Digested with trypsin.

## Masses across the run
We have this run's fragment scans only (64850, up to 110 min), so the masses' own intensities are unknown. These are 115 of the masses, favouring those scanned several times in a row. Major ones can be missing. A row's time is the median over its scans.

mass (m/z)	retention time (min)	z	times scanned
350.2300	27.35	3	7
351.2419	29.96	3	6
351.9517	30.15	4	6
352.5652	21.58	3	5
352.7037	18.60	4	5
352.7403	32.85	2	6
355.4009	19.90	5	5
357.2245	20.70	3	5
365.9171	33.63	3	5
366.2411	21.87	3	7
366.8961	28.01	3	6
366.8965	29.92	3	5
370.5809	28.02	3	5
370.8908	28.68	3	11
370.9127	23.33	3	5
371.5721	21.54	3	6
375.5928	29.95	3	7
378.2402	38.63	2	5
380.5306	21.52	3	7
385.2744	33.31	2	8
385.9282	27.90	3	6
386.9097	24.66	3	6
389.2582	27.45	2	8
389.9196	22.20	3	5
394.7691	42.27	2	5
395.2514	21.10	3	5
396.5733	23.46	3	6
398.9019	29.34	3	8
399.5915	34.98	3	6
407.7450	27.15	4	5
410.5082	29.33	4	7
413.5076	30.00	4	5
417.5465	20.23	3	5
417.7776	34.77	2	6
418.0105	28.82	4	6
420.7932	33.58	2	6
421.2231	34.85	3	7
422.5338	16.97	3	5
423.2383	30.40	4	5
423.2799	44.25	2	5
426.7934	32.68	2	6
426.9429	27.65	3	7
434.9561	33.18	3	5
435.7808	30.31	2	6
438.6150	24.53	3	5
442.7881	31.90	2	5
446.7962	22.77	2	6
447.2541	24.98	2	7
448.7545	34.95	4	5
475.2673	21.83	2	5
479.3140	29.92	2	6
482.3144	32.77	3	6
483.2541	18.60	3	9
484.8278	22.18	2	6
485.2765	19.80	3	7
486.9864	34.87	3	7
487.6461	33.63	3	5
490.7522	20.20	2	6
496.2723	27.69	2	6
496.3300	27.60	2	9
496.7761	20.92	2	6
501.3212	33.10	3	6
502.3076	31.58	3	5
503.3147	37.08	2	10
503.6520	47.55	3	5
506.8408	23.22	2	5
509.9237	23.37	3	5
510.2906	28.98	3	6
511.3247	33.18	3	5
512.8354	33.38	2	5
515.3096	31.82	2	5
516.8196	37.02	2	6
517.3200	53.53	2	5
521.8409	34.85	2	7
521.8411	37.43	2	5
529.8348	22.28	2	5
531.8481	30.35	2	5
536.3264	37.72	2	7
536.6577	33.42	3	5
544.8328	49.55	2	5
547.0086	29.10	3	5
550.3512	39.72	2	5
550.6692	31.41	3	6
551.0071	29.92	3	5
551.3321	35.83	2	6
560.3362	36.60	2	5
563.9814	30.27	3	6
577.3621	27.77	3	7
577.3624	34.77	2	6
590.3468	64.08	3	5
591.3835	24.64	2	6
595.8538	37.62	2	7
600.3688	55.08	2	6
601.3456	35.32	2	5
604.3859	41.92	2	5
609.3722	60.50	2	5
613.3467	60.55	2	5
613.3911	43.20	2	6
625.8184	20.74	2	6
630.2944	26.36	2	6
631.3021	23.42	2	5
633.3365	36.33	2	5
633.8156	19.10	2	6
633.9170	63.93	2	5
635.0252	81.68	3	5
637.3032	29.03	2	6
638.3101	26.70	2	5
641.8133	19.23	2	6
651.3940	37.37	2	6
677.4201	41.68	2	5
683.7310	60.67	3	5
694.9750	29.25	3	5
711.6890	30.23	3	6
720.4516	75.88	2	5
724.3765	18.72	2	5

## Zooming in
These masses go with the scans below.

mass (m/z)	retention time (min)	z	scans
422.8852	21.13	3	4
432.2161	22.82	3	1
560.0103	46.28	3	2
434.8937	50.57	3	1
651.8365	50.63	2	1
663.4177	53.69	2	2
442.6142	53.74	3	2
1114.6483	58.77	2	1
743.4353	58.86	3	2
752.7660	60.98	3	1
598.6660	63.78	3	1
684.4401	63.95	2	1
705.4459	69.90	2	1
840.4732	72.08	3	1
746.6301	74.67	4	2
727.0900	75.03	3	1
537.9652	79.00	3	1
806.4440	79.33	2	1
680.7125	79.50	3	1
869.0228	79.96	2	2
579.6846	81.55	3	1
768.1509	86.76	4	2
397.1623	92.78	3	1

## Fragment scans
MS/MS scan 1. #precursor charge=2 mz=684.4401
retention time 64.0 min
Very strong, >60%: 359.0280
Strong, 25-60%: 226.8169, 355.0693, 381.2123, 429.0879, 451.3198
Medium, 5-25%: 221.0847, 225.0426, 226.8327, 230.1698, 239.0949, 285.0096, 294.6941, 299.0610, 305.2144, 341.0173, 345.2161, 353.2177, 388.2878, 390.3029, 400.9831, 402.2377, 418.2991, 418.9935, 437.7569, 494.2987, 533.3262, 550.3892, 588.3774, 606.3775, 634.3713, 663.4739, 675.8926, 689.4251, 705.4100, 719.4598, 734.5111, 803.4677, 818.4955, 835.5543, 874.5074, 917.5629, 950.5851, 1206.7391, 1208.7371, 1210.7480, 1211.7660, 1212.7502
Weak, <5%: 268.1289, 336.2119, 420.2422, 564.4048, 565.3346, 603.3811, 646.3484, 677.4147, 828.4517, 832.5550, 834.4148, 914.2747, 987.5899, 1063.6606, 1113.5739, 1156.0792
Assignment: [TMTpro]-IN[Deamidated]TAIVK[TMTpro]
Chance of being right: 99%
Also possible: nothing close
Peaks accounted for:
- 451.3198: y1
- 550.3892: y2
- 663.4739: y3
- 734.5111: y4
- 835.5543: y5
- 950.5851: y6
- 418.2991: b1
- 533.3262: b2
- 634.3713: b3
- 705.4100: b4
- 818.4955: b5
- 917.5629: b6
- 390.3029: a1
- 606.3775: a3
- 677.4147: a4
- 305.2144: tag ion

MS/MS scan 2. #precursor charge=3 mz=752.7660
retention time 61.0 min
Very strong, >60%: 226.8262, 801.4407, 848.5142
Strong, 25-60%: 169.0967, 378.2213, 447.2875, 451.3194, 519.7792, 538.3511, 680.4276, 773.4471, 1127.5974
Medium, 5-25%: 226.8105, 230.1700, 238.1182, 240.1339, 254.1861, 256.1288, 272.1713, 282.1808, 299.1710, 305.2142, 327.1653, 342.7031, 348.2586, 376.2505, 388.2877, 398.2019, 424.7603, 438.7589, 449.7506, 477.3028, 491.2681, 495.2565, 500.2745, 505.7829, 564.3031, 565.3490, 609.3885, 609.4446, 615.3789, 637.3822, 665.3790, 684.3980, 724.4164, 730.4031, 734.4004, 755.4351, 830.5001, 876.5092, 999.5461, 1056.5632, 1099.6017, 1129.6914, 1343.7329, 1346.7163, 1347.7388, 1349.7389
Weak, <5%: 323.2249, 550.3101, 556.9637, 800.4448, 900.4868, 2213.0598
Assignment: [TMTpro]-AAPAS[Formyl]APTGAPALPAAASK[TMTpro]
Chance of being right: 40%
Also possible: [TMTpro]-AAPASAPT[Formyl]GAPALPAAASK[TMTpro] (confidence 40%); none of these (confidence 20%)
Peaks accounted for (first sequence):
- 451.3194: y1
- 538.3511: y2
- 609.3885: y3
- 680.4276: y4
- 848.5142: y6
- 424.7603: y6^2
- 1129.6914: y9
- 565.3490: y9^2
- 376.2505: b1
- 447.2875: b2
- 615.3789: b4
- 730.4031: b5
- 801.4407: b6
- 999.5461: b8
- 1056.5632: b9
- 1127.5974: b10
- 830.5001: y6-H2O
- 755.4351: y14-NH3^2
- 348.2586: a1
- 773.4471: a6
- 1099.6017: a10
- 169.0967: internal-AP
- 238.1182: internal-PTG-H2O
- 240.1339: internal-APA
- 256.1288: internal-PTG
- 282.1808: internal-PAL
- 327.1653: internal-APTG
- 398.2019: internal-PAAAS
- 495.2565: internal-PTGAPA
- 305.2142: tag ion

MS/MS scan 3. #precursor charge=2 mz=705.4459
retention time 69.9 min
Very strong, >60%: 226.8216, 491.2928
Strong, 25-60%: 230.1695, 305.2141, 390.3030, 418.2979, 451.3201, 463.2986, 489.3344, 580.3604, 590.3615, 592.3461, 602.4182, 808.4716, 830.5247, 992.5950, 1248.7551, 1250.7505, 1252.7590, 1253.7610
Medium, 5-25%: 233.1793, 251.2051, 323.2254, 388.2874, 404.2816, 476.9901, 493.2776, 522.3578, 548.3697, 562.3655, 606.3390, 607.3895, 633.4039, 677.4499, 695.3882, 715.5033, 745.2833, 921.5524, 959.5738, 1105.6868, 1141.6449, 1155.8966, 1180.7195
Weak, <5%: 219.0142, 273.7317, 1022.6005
Assignment: [TMTpro]-IAIIDEK[TMTpro]
Chance of being right: 50%
Also possible: [TMTpro]-IALLDEK[TMTpro] (confidence 50%)
Peaks accounted for (first sequence):
- 451.3201: y1
- 580.3604: y2
- 695.3882: y3
- 808.4716: y4
- 921.5524: y5
- 992.5950: y6
- 418.2979: b1
- 489.3344: b2
- 602.4182: b3
- 715.5033: b4
- 830.5247: b5
- 959.5738: b6
- 390.3030: a1
- 305.2141: tag ion

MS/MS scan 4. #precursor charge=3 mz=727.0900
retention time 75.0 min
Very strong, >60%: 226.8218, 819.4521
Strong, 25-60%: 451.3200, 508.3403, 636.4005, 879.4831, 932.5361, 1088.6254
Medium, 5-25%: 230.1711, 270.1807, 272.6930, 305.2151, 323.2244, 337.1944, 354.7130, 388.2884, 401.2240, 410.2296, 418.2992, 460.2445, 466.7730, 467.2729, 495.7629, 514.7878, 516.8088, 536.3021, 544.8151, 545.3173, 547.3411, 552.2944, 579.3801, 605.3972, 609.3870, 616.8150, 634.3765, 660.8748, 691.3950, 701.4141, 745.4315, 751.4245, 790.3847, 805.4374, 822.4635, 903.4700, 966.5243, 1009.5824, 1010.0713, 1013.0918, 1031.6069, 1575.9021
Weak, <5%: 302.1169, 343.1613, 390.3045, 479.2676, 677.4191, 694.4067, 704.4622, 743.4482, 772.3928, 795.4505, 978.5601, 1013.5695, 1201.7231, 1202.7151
Assignment: [TMTpro]-IESGQIVGLVGAN[Deamidated]GAGK[TMTpro]
Chance of being right: 99%
Also possible: nothing close
Peaks accounted for:
- 451.3200: y1
- 508.3403: y2
- 579.3801: y3
- 636.4005: y4
- 751.4245: y5
- 822.4635: y6
- 879.4831: y7
- 978.5601: y8
- 418.2992: b1
- 547.3411: b2
- 634.3765: b3
- 691.3950: b4
- 819.4521: b5
- 932.5361: b6
- 1031.6069: b7
- 1088.6254: b8
- 1201.7231: b9
- 805.4374: y6-NH3
- 390.3045: a1
- 270.1807: internal-IVG
- 343.1613: internal-VGAN[Deamidated]
- 305.2151: tag ion

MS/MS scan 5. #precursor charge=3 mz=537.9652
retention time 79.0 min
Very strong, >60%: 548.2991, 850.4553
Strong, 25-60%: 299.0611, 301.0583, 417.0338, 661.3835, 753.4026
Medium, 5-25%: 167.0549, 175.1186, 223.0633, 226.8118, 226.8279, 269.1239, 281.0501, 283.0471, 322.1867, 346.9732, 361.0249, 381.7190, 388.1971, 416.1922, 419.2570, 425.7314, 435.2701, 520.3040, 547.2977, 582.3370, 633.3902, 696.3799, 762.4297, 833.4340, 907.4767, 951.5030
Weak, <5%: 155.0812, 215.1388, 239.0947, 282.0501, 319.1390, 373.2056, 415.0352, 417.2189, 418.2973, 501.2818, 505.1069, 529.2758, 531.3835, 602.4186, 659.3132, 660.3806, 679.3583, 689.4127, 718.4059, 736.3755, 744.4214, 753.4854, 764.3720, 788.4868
Assignment: [TMTpro]-NEITPGNFIFR
Chance of being right: 99%
Also possible: nothing close
Peaks accounted for:
- 175.1186: y1
- 322.1867: y2
- 435.2701: y3
- 582.3370: y4
- 696.3799: y5
- 753.4026: y6
- 850.4553: y7
- 425.7314: y7^2
- 951.5030: y8
- 419.2570: b1
- 548.2991: b2
- 661.3835: b3
- 762.4297: b4
- 679.3583: y5-NH3
- 736.3755: y6-NH3
- 833.4340: y7-NH3
- 417.2189: y7-NH3^2
- 744.4214: b4-H2O
- 520.3040: a2
- 633.3902: a3
- 155.0812: internal-PG
- 215.1388: internal-IT
- 269.1239: internal-PGN
- 319.1390: internal-GNF
- 416.1922: internal-PGNF
- 529.2758: internal-PGNFI

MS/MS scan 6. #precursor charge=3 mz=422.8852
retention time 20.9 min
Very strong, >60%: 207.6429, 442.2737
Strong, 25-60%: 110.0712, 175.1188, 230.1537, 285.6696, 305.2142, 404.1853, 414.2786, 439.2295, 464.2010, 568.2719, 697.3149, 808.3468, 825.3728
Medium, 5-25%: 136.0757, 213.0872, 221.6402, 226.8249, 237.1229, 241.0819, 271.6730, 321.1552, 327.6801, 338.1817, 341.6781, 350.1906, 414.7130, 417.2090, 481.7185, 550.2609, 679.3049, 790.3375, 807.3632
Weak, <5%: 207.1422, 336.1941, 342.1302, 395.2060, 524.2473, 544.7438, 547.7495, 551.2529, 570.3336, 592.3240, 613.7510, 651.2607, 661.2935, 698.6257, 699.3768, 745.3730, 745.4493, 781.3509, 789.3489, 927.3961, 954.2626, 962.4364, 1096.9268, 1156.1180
Assignment: [TMTpro]-HQEETYR
Chance of being right: 99%
Also possible: nothing close
Peaks accounted for:
- 175.1188: y1
- 338.1817: y2
- 439.2295: y3
- 568.2719: y4
- 697.3149: y5
- 825.3728: y6
- 442.2737: b1
- 221.6402: b1^2
- 570.3336: b2
- 285.6696: b2^2
- 699.3768: b3
- 350.1906: b3^2
- 414.7130: b4^2
- 321.1552: y2-NH3
- 550.2609: y4-H2O
- 679.3049: y5-H2O
- 807.3632: y6-H2O
- 808.3468: y6-NH3
- 404.1853: y6-H2O^2
- 341.6781: b3-NH3^2
- 414.2786: a1
- 417.2090: parent-NH3^3
- 110.0712: Imm-H
- 136.0757: Imm-Y
- 305.2142: tag ion

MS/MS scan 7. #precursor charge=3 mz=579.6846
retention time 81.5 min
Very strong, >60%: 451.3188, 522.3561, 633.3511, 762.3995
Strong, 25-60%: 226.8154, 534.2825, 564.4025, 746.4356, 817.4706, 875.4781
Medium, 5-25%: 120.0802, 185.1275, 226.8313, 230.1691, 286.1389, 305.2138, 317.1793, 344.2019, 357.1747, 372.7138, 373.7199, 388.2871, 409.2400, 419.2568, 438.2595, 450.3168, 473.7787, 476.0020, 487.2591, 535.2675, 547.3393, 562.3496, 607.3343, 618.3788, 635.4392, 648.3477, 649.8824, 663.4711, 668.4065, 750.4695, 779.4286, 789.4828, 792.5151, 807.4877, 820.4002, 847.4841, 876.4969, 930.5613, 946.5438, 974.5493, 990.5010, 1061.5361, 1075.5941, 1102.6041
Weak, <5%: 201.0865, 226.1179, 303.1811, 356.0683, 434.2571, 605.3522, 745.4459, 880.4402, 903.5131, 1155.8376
Assignment: [TMTpro]-NN[Deamidated]VLALGDLAK[TMTpro]
Chance of being right: 95%
Also possible: nothing close
Peaks accounted for:
- 451.3188: y1
- 522.3561: y2
- 635.4392: y3
- 750.4695: y4
- 807.4877: y5
- 419.2568: b1
- 534.2825: b2
- 633.3511: b3
- 746.4356: b4
- 817.4706: b5
- 930.5613: b6
- 1102.6041: b8
- 789.4828: y5-H2O
- 605.3522: a3
- 185.1275: internal-LA
- 286.1389: internal-LGD
- 357.1747: internal-ALGD
- 305.2138: tag ion

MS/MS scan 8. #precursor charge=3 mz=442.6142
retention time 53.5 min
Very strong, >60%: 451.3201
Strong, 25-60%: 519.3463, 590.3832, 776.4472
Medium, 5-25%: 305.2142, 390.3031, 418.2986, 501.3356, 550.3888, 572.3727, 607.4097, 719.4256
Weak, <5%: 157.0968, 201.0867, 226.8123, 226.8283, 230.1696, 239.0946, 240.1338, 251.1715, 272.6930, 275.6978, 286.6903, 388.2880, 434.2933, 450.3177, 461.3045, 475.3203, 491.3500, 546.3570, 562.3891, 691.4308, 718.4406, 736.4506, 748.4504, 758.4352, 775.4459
Assignment: [TMTpro]-LTAEGVK[TMTpro]
Chance of being right: 99%
Also possible: nothing close
Peaks accounted for:
- 451.3201: y1
- 550.3888: y2
- 275.6978: y2^2
- 607.4097: y3
- 736.4506: y4
- 418.2986: b1
- 519.3463: b2
- 590.3832: b3
- 719.4256: b4
- 776.4472: b5
- 434.2933: y1-NH3
- 718.4406: y4-H2O
- 501.3356: b2-H2O
- 572.3727: b3-H2O
- 758.4352: b5-H2O
- 390.3031: a1
- 491.3500: a2
- 562.3891: a3
- 691.4308: a4
- 748.4504: a5
- 157.0968: internal-GV
- 201.0867: internal-AE
- 305.2142: tag ion

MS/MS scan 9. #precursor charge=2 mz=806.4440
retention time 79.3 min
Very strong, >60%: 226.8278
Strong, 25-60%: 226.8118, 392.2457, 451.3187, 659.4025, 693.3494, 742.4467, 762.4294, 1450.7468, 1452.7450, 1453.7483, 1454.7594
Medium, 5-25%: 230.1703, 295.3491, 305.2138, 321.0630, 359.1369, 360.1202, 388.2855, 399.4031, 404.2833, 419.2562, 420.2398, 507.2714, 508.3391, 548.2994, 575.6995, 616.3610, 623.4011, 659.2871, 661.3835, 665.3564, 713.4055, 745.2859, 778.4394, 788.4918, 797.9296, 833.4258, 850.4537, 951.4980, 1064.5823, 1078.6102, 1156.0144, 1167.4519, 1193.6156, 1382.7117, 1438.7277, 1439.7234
The same neutral mass as scan 5, at another charge and at about the same time. The peaks in common include scan 5's b1, b2, b3, b4, y7 and y8.
Assignment: [TMTpro]-NEITPGNFIFR
Chance of being right: 90%
Also possible: nothing close
Peaks accounted for:
- 850.4537: y7
- 951.4980: y8
- 1064.5823: y9
- 1193.6156: y10
- 419.2562: b1
- 548.2994: b2
- 661.3835: b3
- 762.4294: b4
- 833.4258: y7-NH3
- 797.9296: parent-NH3^2
- 305.2138: tag ion

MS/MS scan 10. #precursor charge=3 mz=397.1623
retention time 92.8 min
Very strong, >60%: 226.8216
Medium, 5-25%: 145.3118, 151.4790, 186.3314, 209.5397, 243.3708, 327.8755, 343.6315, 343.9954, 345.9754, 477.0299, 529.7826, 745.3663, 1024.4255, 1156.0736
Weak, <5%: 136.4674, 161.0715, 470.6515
Assignment: no reliable match

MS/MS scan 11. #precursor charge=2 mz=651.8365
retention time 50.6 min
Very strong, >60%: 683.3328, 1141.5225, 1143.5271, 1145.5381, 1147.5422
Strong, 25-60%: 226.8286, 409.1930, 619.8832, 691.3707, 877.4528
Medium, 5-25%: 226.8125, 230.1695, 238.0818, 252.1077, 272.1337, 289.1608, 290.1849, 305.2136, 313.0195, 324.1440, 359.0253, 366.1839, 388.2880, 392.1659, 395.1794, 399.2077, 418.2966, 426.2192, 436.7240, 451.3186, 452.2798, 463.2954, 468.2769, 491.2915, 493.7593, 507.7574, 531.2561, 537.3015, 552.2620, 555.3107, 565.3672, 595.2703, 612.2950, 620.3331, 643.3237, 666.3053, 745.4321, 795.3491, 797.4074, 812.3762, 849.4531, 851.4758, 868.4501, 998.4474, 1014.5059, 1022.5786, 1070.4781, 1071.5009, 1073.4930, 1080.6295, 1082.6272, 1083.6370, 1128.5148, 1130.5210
Assignment: [TMTpro]-WEAWHNR
Chance of being right: 99%
Also possible: nothing close
Peaks accounted for:
- 289.1608: y2
- 426.2192: y3
- 612.2950: y4
- 683.3328: y5
- 812.3762: y6
- 491.2915: b1
- 620.3331: b2
- 691.3707: b3
- 877.4528: b4
- 1014.5059: b5
- 507.7574: b5^2
- 272.1337: y2-NH3
- 409.1930: y3-NH3
- 595.2703: y4-NH3
- 666.3053: y5-NH3
- 795.3491: y6-NH3
- 463.2954: a1
- 849.4531: a4
- 643.3237: parent-NH3^2
- 395.1794: internal-AWH
- 305.2136: tag ion

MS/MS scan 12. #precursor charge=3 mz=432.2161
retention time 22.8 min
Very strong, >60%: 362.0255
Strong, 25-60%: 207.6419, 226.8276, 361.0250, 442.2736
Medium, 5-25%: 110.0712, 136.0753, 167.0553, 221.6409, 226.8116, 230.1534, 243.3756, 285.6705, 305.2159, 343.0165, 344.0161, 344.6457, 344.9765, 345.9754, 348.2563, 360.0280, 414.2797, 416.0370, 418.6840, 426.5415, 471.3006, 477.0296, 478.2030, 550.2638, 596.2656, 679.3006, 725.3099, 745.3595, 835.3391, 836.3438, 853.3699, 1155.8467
Relative to scan 6, the neutral mass is about 27.99 Da heavier. Recurring here: that scan's b1, b1^2 and b2^2. Shifted by that mass: scan 6's y4 to 596.2656, y5 to 725.3099, y6 to 853.3699.
Assignment: [TMTpro]-HQEET[Formyl]YR
Chance of being right: 85%
Also possible: none of these (confidence 15%)
Peaks accounted for:
- 596.2656: y4
- 725.3099: y5
- 853.3699: y6
- 442.2736: b1
- 221.6409: b1^2
- 285.6705: b2^2
- 836.3438: y6-NH3
- 414.2797: a1
- 426.5415: parent-NH3^3
- 110.0712: Imm-H
- 136.0753: Imm-Y
- 305.2159: tag ion

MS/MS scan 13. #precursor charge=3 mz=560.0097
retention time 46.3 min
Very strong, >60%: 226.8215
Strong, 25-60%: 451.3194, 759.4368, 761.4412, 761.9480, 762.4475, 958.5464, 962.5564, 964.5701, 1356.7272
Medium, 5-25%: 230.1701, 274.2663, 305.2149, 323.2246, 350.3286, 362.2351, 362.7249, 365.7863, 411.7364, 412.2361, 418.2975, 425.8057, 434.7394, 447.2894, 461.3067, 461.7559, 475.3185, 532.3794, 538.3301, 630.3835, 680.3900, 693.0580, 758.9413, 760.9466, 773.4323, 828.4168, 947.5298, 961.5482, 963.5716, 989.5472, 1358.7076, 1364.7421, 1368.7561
Assignment: no peptide assigned

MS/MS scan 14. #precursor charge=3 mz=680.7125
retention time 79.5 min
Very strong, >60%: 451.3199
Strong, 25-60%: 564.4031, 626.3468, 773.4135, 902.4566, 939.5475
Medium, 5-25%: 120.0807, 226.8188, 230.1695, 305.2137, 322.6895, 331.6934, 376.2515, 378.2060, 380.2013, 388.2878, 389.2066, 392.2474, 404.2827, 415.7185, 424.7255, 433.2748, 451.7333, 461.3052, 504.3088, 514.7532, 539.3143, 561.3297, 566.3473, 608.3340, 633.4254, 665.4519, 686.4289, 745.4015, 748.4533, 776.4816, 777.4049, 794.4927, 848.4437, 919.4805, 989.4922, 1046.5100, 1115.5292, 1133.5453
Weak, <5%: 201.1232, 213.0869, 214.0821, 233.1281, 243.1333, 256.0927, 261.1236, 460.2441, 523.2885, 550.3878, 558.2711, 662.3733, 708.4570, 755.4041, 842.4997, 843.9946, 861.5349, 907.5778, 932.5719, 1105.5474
Assignment: [TMTpro]-SFSFESGSLETLK[TMTpro]
Chance of being right: 99%
Also possible: nothing close
Peaks accounted for:
- 451.3199: y1
- 564.4031: y2
- 665.4519: y3
- 794.4927: y4
- 907.5778: y5
- 392.2474: b1
- 539.3143: b2
- 626.3468: b3
- 773.4135: b4
- 902.4566: b5
- 989.4922: b6
- 1046.5100: b7
- 1133.5453: b8
- 776.4816: y4-H2O
- 608.3340: b3-H2O
- 755.4041: b4-H2O
- 1115.5292: b8-H2O
- 1105.5474: a8
- 201.1232: internal-SL
- 243.1333: internal-LE
- 120.0807: Imm-F
- 305.2137: tag ion
Looks chimeric with: [TMTpro]-AGAGTDAAIDSLK[TMTpro]PYLDK[TMTpro], 4+, precursor 680.39. Ions: b2 433.2748, b3 504.3088, b4 561.3297, y2 566.3473, b6 777.4049, y4 842.4997, b7 848.4437, b8 919.4805, y5 939.5475

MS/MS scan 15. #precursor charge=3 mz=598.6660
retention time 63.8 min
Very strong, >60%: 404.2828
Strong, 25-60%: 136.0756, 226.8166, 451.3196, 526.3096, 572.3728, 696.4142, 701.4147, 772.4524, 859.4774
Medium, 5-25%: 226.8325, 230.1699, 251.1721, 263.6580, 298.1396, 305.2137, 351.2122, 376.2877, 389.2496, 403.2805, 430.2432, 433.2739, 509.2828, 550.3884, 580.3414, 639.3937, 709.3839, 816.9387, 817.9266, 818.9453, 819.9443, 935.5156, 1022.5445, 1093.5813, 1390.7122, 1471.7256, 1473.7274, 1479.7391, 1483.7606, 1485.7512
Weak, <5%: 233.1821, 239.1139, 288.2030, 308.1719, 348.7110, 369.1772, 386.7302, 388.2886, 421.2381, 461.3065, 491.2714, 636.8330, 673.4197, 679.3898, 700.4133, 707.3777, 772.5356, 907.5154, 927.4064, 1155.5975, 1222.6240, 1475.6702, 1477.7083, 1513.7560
Assignment: [TMTpro]-VPAEAYYGIHTLR
Chance of being right: 99%
Also possible: nothing close
Peaks accounted for:
- 288.2030: y2
- 389.2496: y3
- 526.3096: y4
- 263.6580: y4^2
- 639.3937: y5
- 696.4142: y6
- 348.7110: y6^2
- 859.4774: y7
- 430.2432: y7^2
- 1022.5445: y8
- 1093.5813: y9
- 1222.6240: y10
- 1390.7122: y12
- 404.2828: b1
- 572.3728: b3
- 701.4147: b4
- 772.4524: b5
- 935.5156: b6
- 1155.5975: b8
- 509.2828: y4-NH3
- 679.3898: y6-NH3
- 421.2381: y7-H2O^2
- 376.2877: a1
- 673.4197: a4
- 907.5154: a6
- 239.1139: internal-HT
- 298.1396: internal-PAE
- 308.1719: internal-GIH
- 369.1772: internal-PAEA
- 136.0756: Imm-Y
- 305.2137: tag ion

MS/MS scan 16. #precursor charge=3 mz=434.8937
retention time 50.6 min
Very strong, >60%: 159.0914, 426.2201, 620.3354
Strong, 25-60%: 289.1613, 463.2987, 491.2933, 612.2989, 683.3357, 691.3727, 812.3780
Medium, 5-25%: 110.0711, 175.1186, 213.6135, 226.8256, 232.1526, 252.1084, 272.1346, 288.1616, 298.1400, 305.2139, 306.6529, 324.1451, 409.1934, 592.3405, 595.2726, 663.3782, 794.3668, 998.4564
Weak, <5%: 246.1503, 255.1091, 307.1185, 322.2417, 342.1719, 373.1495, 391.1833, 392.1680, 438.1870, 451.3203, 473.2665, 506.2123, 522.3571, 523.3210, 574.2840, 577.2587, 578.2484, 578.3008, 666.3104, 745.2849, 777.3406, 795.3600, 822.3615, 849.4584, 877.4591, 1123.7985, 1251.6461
The same neutral mass as scan 11, in a different charge state and at about the same time. The peaks in common include that scan's b2, b3, b4, y2, y3, y4, y5 and y6.
Assignment: [TMTpro]-WEAWHNR
Chance of being right: 99%
Also possible: nothing close
Peaks accounted for:
- 175.1186: y1
- 289.1613: y2
- 426.2201: y3
- 213.6135: y3^2
- 612.2989: y4
- 306.6529: y4^2
- 683.3357: y5
- 342.1719: y5^2
- 812.3780: y6
- 491.2933: b1
- 620.3354: b2
- 691.3727: b3
- 877.4591: b4
- 272.1346: y2-NH3
- 409.1934: y3-NH3
- 595.2726: y4-NH3
- 298.1400: y4-NH3^2
- 666.3104: y5-NH3
- 794.3668: y6-H2O
- 463.2987: a1
- 592.3405: a2
- 663.3782: a3
- 849.4584: a4
- 252.1084: internal-HN
- 324.1451: internal-WH
- 438.1870: internal-WHN
- 110.0711: Imm-H
- 159.0914: Imm-W
- 305.2139: tag ion

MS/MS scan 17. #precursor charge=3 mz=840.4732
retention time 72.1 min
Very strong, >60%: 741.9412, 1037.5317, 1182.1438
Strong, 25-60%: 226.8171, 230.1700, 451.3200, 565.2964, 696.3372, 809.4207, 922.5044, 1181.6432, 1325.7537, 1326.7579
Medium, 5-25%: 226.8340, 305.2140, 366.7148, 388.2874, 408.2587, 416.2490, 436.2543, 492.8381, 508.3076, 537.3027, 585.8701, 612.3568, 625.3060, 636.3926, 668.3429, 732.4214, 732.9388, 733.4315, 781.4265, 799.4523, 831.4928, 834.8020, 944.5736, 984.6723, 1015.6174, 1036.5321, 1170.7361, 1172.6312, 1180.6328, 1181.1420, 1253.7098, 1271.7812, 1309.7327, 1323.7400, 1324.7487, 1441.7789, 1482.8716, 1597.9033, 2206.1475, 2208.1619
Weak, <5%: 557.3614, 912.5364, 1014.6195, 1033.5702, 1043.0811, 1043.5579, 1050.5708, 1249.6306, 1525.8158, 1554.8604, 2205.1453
Assignment: [TMTpro]-MEMLIDPNTGETK[TMTpro]K[TMTpro]
Chance of being right: 99%
Also possible: nothing close
Peaks accounted for:
- 451.3200: y1
- 984.6723: y3
- 492.8381: y3^2
- 557.3614: y4^2
- 1170.7361: y5
- 585.8701: y5^2
- 1271.7812: y6
- 636.3926: y6^2
- 1482.8716: y8
- 741.9412: y8^2
- 1597.9033: y9
- 799.4523: y9^2
- 912.5364: y11^2
- 436.2543: b1
- 565.2964: b2
- 696.3372: b3
- 809.4207: b4
- 922.5044: b5
- 1037.5317: b6
- 732.9388: y8-H2O^2
- 733.4315: y8-NH3^2
- 1033.5702: y13-H2O^2
- 408.2587: a1
- 537.3027: a2
- 668.3429: a3
- 781.4265: a4
- 834.8020: parent-NH3^3
- 305.2140: tag ion

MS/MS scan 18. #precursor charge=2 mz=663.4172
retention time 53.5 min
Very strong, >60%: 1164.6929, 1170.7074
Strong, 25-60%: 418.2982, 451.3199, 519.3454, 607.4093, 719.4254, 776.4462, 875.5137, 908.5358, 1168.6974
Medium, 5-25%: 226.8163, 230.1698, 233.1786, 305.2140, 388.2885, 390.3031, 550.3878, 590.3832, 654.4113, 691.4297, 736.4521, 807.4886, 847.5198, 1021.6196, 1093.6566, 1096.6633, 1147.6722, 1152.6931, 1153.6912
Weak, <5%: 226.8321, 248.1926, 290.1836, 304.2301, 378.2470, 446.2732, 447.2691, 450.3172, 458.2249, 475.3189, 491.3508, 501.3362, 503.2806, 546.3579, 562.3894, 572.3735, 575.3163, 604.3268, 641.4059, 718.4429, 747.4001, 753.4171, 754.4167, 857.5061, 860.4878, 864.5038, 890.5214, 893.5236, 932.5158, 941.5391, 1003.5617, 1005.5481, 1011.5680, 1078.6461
The same neutral mass as scan 8, in a different charge state and at about the same time. Shared peaks include scan 8's b2, b3, b4, b5, y1, y2, y3 and y4.
Assignment: [TMTpro]-LTAEGVK[TMTpro]
Chance of being right: 99%
Also possible: nothing close
Peaks accounted for:
- 451.3199: y1
- 550.3878: y2
- 607.4093: y3
- 736.4521: y4
- 807.4886: y5
- 908.5358: y6
- 418.2982: b1
- 519.3454: b2
- 590.3832: b3
- 719.4254: b4
- 776.4462: b5
- 875.5137: b6
- 718.4429: y4-H2O
- 890.5214: y6-H2O
- 501.3362: b2-H2O
- 572.3735: b3-H2O
- 857.5061: b6-H2O
- 390.3031: a1
- 491.3508: a2
- 562.3894: a3
- 691.4297: a4
- 847.5198: a6
- 654.4113: parent-H2O^2
- 305.2140: tag ion

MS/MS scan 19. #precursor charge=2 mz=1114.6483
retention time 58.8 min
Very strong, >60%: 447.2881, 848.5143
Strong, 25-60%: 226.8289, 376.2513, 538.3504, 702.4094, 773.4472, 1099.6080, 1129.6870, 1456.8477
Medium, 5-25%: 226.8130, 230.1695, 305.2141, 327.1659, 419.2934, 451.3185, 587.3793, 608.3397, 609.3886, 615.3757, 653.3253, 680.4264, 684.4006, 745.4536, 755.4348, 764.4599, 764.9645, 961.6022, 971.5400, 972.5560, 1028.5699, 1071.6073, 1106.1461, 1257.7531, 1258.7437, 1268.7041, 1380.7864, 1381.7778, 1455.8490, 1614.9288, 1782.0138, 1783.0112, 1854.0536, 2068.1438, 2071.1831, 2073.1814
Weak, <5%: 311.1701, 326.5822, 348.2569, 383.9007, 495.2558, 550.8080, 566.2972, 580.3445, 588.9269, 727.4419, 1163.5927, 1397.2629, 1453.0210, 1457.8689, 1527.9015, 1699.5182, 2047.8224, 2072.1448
Assignment: [TMTpro]-AAPASAPTGAPALPAAASK[TMTpro]
Chance of being right: 99%
Also possible: nothing close
Peaks accounted for:
- 451.3185: y1
- 538.3504: y2
- 609.3886: y3
- 680.4264: y4
- 848.5143: y6
- 961.6022: y7
- 1129.6870: y9
- 1257.7531: y11
- 1455.8490: y13
- 1782.0138: y17
- 376.2513: b1
- 447.2881: b2
- 615.3757: b4
- 702.4094: b5
- 773.4472: b6
- 971.5400: b8
- 1028.5699: b9
- 1099.6080: b10
- 1380.7864: b13
- 684.4006: b5-H2O
- 755.4348: b6-H2O
- 348.2569: a1
- 419.2934: a2
- 587.3793: a4
- 745.4536: a6
- 1071.6073: a10
- 1106.1461: parent-NH3^2
- 311.1701: internal-PAAA
- 327.1659: internal-APAS
- 495.2558: internal-PTGAPA
- 305.2141: tag ion
- 1456.8477: y13 isotope
- 1783.0112: y17 isotope

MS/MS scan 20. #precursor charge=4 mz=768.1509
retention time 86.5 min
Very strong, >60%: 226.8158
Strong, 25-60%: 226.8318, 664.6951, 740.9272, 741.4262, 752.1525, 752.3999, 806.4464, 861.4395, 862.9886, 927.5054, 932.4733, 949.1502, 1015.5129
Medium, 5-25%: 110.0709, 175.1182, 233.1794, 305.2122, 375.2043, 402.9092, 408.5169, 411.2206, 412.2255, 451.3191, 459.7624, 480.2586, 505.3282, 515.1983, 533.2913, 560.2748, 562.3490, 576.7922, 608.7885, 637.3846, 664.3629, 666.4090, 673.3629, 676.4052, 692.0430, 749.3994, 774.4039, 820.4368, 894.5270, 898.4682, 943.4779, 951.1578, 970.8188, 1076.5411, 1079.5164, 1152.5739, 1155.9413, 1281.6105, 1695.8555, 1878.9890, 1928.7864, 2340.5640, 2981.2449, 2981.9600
Assignment: [TMTpro]-TVEDAVK[TMTpro]EMLEHM[Oxidation]ASTLAQGER
Chance of being right: 99%
Also possible: nothing close
Peaks accounted for:
- 175.1182: y1
- 560.2748: y5
- 673.3629: y6
- 774.4039: y7
- 861.4395: y8
- 932.4733: y9
- 1079.5164: y10
- 608.7885: y11^2
- 505.3282: b2
- 749.3994: b4
- 820.4368: b5
- 676.4052: b7^2
- 740.9272: b8^2
- 806.4464: b9^2
- 862.9886: b10^2
- 927.5054: b11^2
- 664.3629: b12^3
- 1015.5129: y10-CH4SO
- 576.7922: y11-CH4SO^2
- 1281.6105: y12-CH4SO
- 1152.5739: y18-NH3^2
- 752.1525: parent-CH4SO^4
- 110.0709: Imm-H
- 305.2122: tag ion
- 664.6951: b12^3 isotope
- 741.4262: b8^2 isotope
- 752.3999: parent-CH4SO^4 isotope

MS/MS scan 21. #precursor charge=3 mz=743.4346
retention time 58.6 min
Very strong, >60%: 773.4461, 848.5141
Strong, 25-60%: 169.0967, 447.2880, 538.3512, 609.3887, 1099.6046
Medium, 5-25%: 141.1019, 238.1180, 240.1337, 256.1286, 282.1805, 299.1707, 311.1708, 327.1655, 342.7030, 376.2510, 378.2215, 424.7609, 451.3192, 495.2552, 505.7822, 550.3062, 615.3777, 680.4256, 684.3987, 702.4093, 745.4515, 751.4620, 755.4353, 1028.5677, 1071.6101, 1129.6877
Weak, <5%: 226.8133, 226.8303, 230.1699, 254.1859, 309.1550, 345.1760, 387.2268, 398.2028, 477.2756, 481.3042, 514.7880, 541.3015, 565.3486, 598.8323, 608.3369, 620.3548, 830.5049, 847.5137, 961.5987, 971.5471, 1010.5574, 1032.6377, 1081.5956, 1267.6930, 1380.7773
The same neutral mass as scan 19, at another charge and at about the same time. The peaks in common include that scan's b13, y1, y2, y3, y4, y6, y7 and y9.
Assignment: [TMTpro]-AAPASAPTGAPALPAAASK[TMTpro]
Chance of being right: 99%
Also possible: nothing close
Peaks accounted for:
- 451.3192: y1
- 538.3512: y2
- 609.3887: y3
- 680.4256: y4
- 751.4620: y5
- 848.5141: y6
- 424.7609: y6^2
- 961.5987: y7
- 481.3042: y7^2
- 1032.6377: y8
- 1129.6877: y9
- 565.3486: y9^2
- 376.2510: b1
- 447.2880: b2
- 615.3777: b4
- 702.4093: b5
- 773.4461: b6
- 971.5471: b8
- 1028.5677: b9
- 1099.6046: b10
- 1267.6930: b12
- 1380.7773: b13
- 830.5049: y6-H2O
- 684.3987: b5-H2O
- 755.4353: b6-H2O
- 1010.5574: b9-H2O
- 1081.5956: b10-H2O
- 745.4515: a6
- 1071.6101: a10
- 141.1019: internal-AP-CO
- 169.0967: internal-AP
- 238.1180: internal-PAS-H2O
- 240.1337: internal-APA
- 256.1286: internal-PAS
- 282.1805: internal-PAL
- 311.1708: internal-PAAA
- 327.1655: internal-APAS
- 398.2028: internal-PAAAS
- 495.2552: internal-PTGAPA

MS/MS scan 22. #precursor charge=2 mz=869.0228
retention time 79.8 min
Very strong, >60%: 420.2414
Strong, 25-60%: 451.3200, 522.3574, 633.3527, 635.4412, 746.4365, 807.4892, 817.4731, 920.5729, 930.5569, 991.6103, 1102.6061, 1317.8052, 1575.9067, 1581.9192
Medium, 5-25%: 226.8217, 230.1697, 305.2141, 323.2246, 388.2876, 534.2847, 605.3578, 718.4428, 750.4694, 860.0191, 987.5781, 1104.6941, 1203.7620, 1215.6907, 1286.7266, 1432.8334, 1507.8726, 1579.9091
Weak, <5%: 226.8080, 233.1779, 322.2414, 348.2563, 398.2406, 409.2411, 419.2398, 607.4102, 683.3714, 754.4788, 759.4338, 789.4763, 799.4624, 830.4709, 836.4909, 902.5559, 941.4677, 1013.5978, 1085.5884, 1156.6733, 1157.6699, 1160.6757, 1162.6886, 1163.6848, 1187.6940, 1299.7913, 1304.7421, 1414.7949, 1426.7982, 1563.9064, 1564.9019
Same neutral mass as scan 7, in a different charge state, but 2 min earlier. A modification may sit on another residue here, which would move the fragments between the two sites. The peaks in common include scan 7's b5, b6, b8, y1, y2, y3, y4 and y5.
Assignment: [TMTpro]-N[Deamidated]NVLALGDLAK[TMTpro]
Chance of being right: 99%
Also possible: nothing close
Peaks accounted for:
- 451.3200: y1
- 522.3574: y2
- 635.4412: y3
- 750.4694: y4
- 807.4892: y5
- 920.5729: y6
- 991.6103: y7
- 1104.6941: y8
- 1203.7620: y9
- 1317.8052: y10
- 420.2414: b1
- 534.2847: b2
- 633.3527: b3
- 746.4365: b4
- 817.4731: b5
- 930.5569: b6
- 987.5781: b7
- 1102.6061: b8
- 1215.6907: b9
- 1286.7266: b10
- 789.4763: y5-H2O
- 902.5559: y6-H2O
- 1299.7913: y10-H2O
- 799.4624: b5-H2O
- 1085.5884: b8-NH3
- 605.3578: a3
- 718.4428: a4
- 1187.6940: a9
- 860.0191: parent-H2O^2
- 398.2406: internal-NVLA
- 305.2141: tag ion

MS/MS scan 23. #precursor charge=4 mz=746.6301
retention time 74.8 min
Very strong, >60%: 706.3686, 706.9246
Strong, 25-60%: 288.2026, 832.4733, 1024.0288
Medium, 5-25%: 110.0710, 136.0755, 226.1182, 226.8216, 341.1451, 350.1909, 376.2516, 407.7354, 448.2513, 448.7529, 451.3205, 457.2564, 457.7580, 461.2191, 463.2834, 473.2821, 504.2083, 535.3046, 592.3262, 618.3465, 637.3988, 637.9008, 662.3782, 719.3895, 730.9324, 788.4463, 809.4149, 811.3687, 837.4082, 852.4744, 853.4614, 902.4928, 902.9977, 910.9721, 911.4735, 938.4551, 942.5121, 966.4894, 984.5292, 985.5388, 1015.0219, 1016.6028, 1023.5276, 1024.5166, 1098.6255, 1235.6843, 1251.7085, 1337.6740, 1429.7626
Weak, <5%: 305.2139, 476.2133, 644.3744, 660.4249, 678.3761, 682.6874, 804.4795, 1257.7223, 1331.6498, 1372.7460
Assignment: [TMTpro]-ASENMTPQDYIGHHLNNLQLDLR
Chance of being right: 99%
Also possible: nothing close
Peaks accounted for:
- 288.2026: y2
- 644.3744: y5
- 985.5388: y8
- 1098.6255: y9
- 1235.6843: y10
- 618.3465: y10^2
- 1372.7460: y11
- 1429.7626: y12
- 853.4614: y14^2
- 910.9721: y15^2
- 1023.5276: y17^2
- 682.6874: y17^3
- 376.2516: b1
- 463.2834: b2
- 592.3262: b3
- 706.3686: b4
- 837.4082: b5
- 938.4551: b6
- 966.4894: y16-NH3^2
- 1015.0219: y17-NH3^2
- 678.3761: a4
- 809.4149: a5
- 226.1182: internal-PQ
- 341.1451: internal-PQD
- 504.2083: internal-PQDY
- 110.0710: Imm-H
- 136.0755: Imm-Y
- 305.2139: tag ion
- 911.4735: y15^2 isotope
- 1024.0288: y17^2 isotope

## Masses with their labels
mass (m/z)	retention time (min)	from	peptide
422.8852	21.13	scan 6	[TMTpro]-HQEETYR
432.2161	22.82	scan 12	[TMTpro]-HQEET[Formyl]YR
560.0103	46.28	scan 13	unknown
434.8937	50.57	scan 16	[TMTpro]-WEAWHNR
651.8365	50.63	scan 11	[TMTpro]-WEAWHNR
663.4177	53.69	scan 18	[TMTpro]-LTAEGVK[TMTpro]
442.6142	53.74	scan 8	[TMTpro]-LTAEGVK[TMTpro]
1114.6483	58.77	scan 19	[TMTpro]-AAPASAPTGAPALPAAASK[TMTpro]
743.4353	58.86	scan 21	[TMTpro]-AAPASAPTGAPALPAAASK[TMTpro]
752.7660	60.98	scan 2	[TMTpro]-AAPAS[Formyl]APTGAPALPAAASK[TMTpro] (only a guess)
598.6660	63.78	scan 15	[TMTpro]-VPAEAYYGIHTLR
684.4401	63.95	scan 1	[TMTpro]-IN[Deamidated]TAIVK[TMTpro]
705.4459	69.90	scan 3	[TMTpro]-IAIIDEK[TMTpro] (I or L uncertain)
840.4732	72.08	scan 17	[TMTpro]-MEMLIDPNTGETK[TMTpro]K[TMTpro]
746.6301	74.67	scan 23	[TMTpro]-ASENMTPQDYIGHHLNNLQLDLR
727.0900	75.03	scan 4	[TMTpro]-IESGQIVGLVGAN[Deamidated]GAGK[TMTpro]
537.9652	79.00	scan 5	[TMTpro]-NEITPGNFIFR
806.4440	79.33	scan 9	[TMTpro]-NEITPGNFIFR
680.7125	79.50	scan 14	[TMTpro]-SFSFESGSLETLK[TMTpro]
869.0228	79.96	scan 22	[TMTpro]-N[Deamidated]NVLALGDLAK[TMTpro]
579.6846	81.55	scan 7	[TMTpro]-NN[Deamidated]VLALGDLAK[TMTpro]
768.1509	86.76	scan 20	[TMTpro]-TVEDAVK[TMTpro]EMLEHM[Oxidation]ASTLAQGER
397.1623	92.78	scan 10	unknown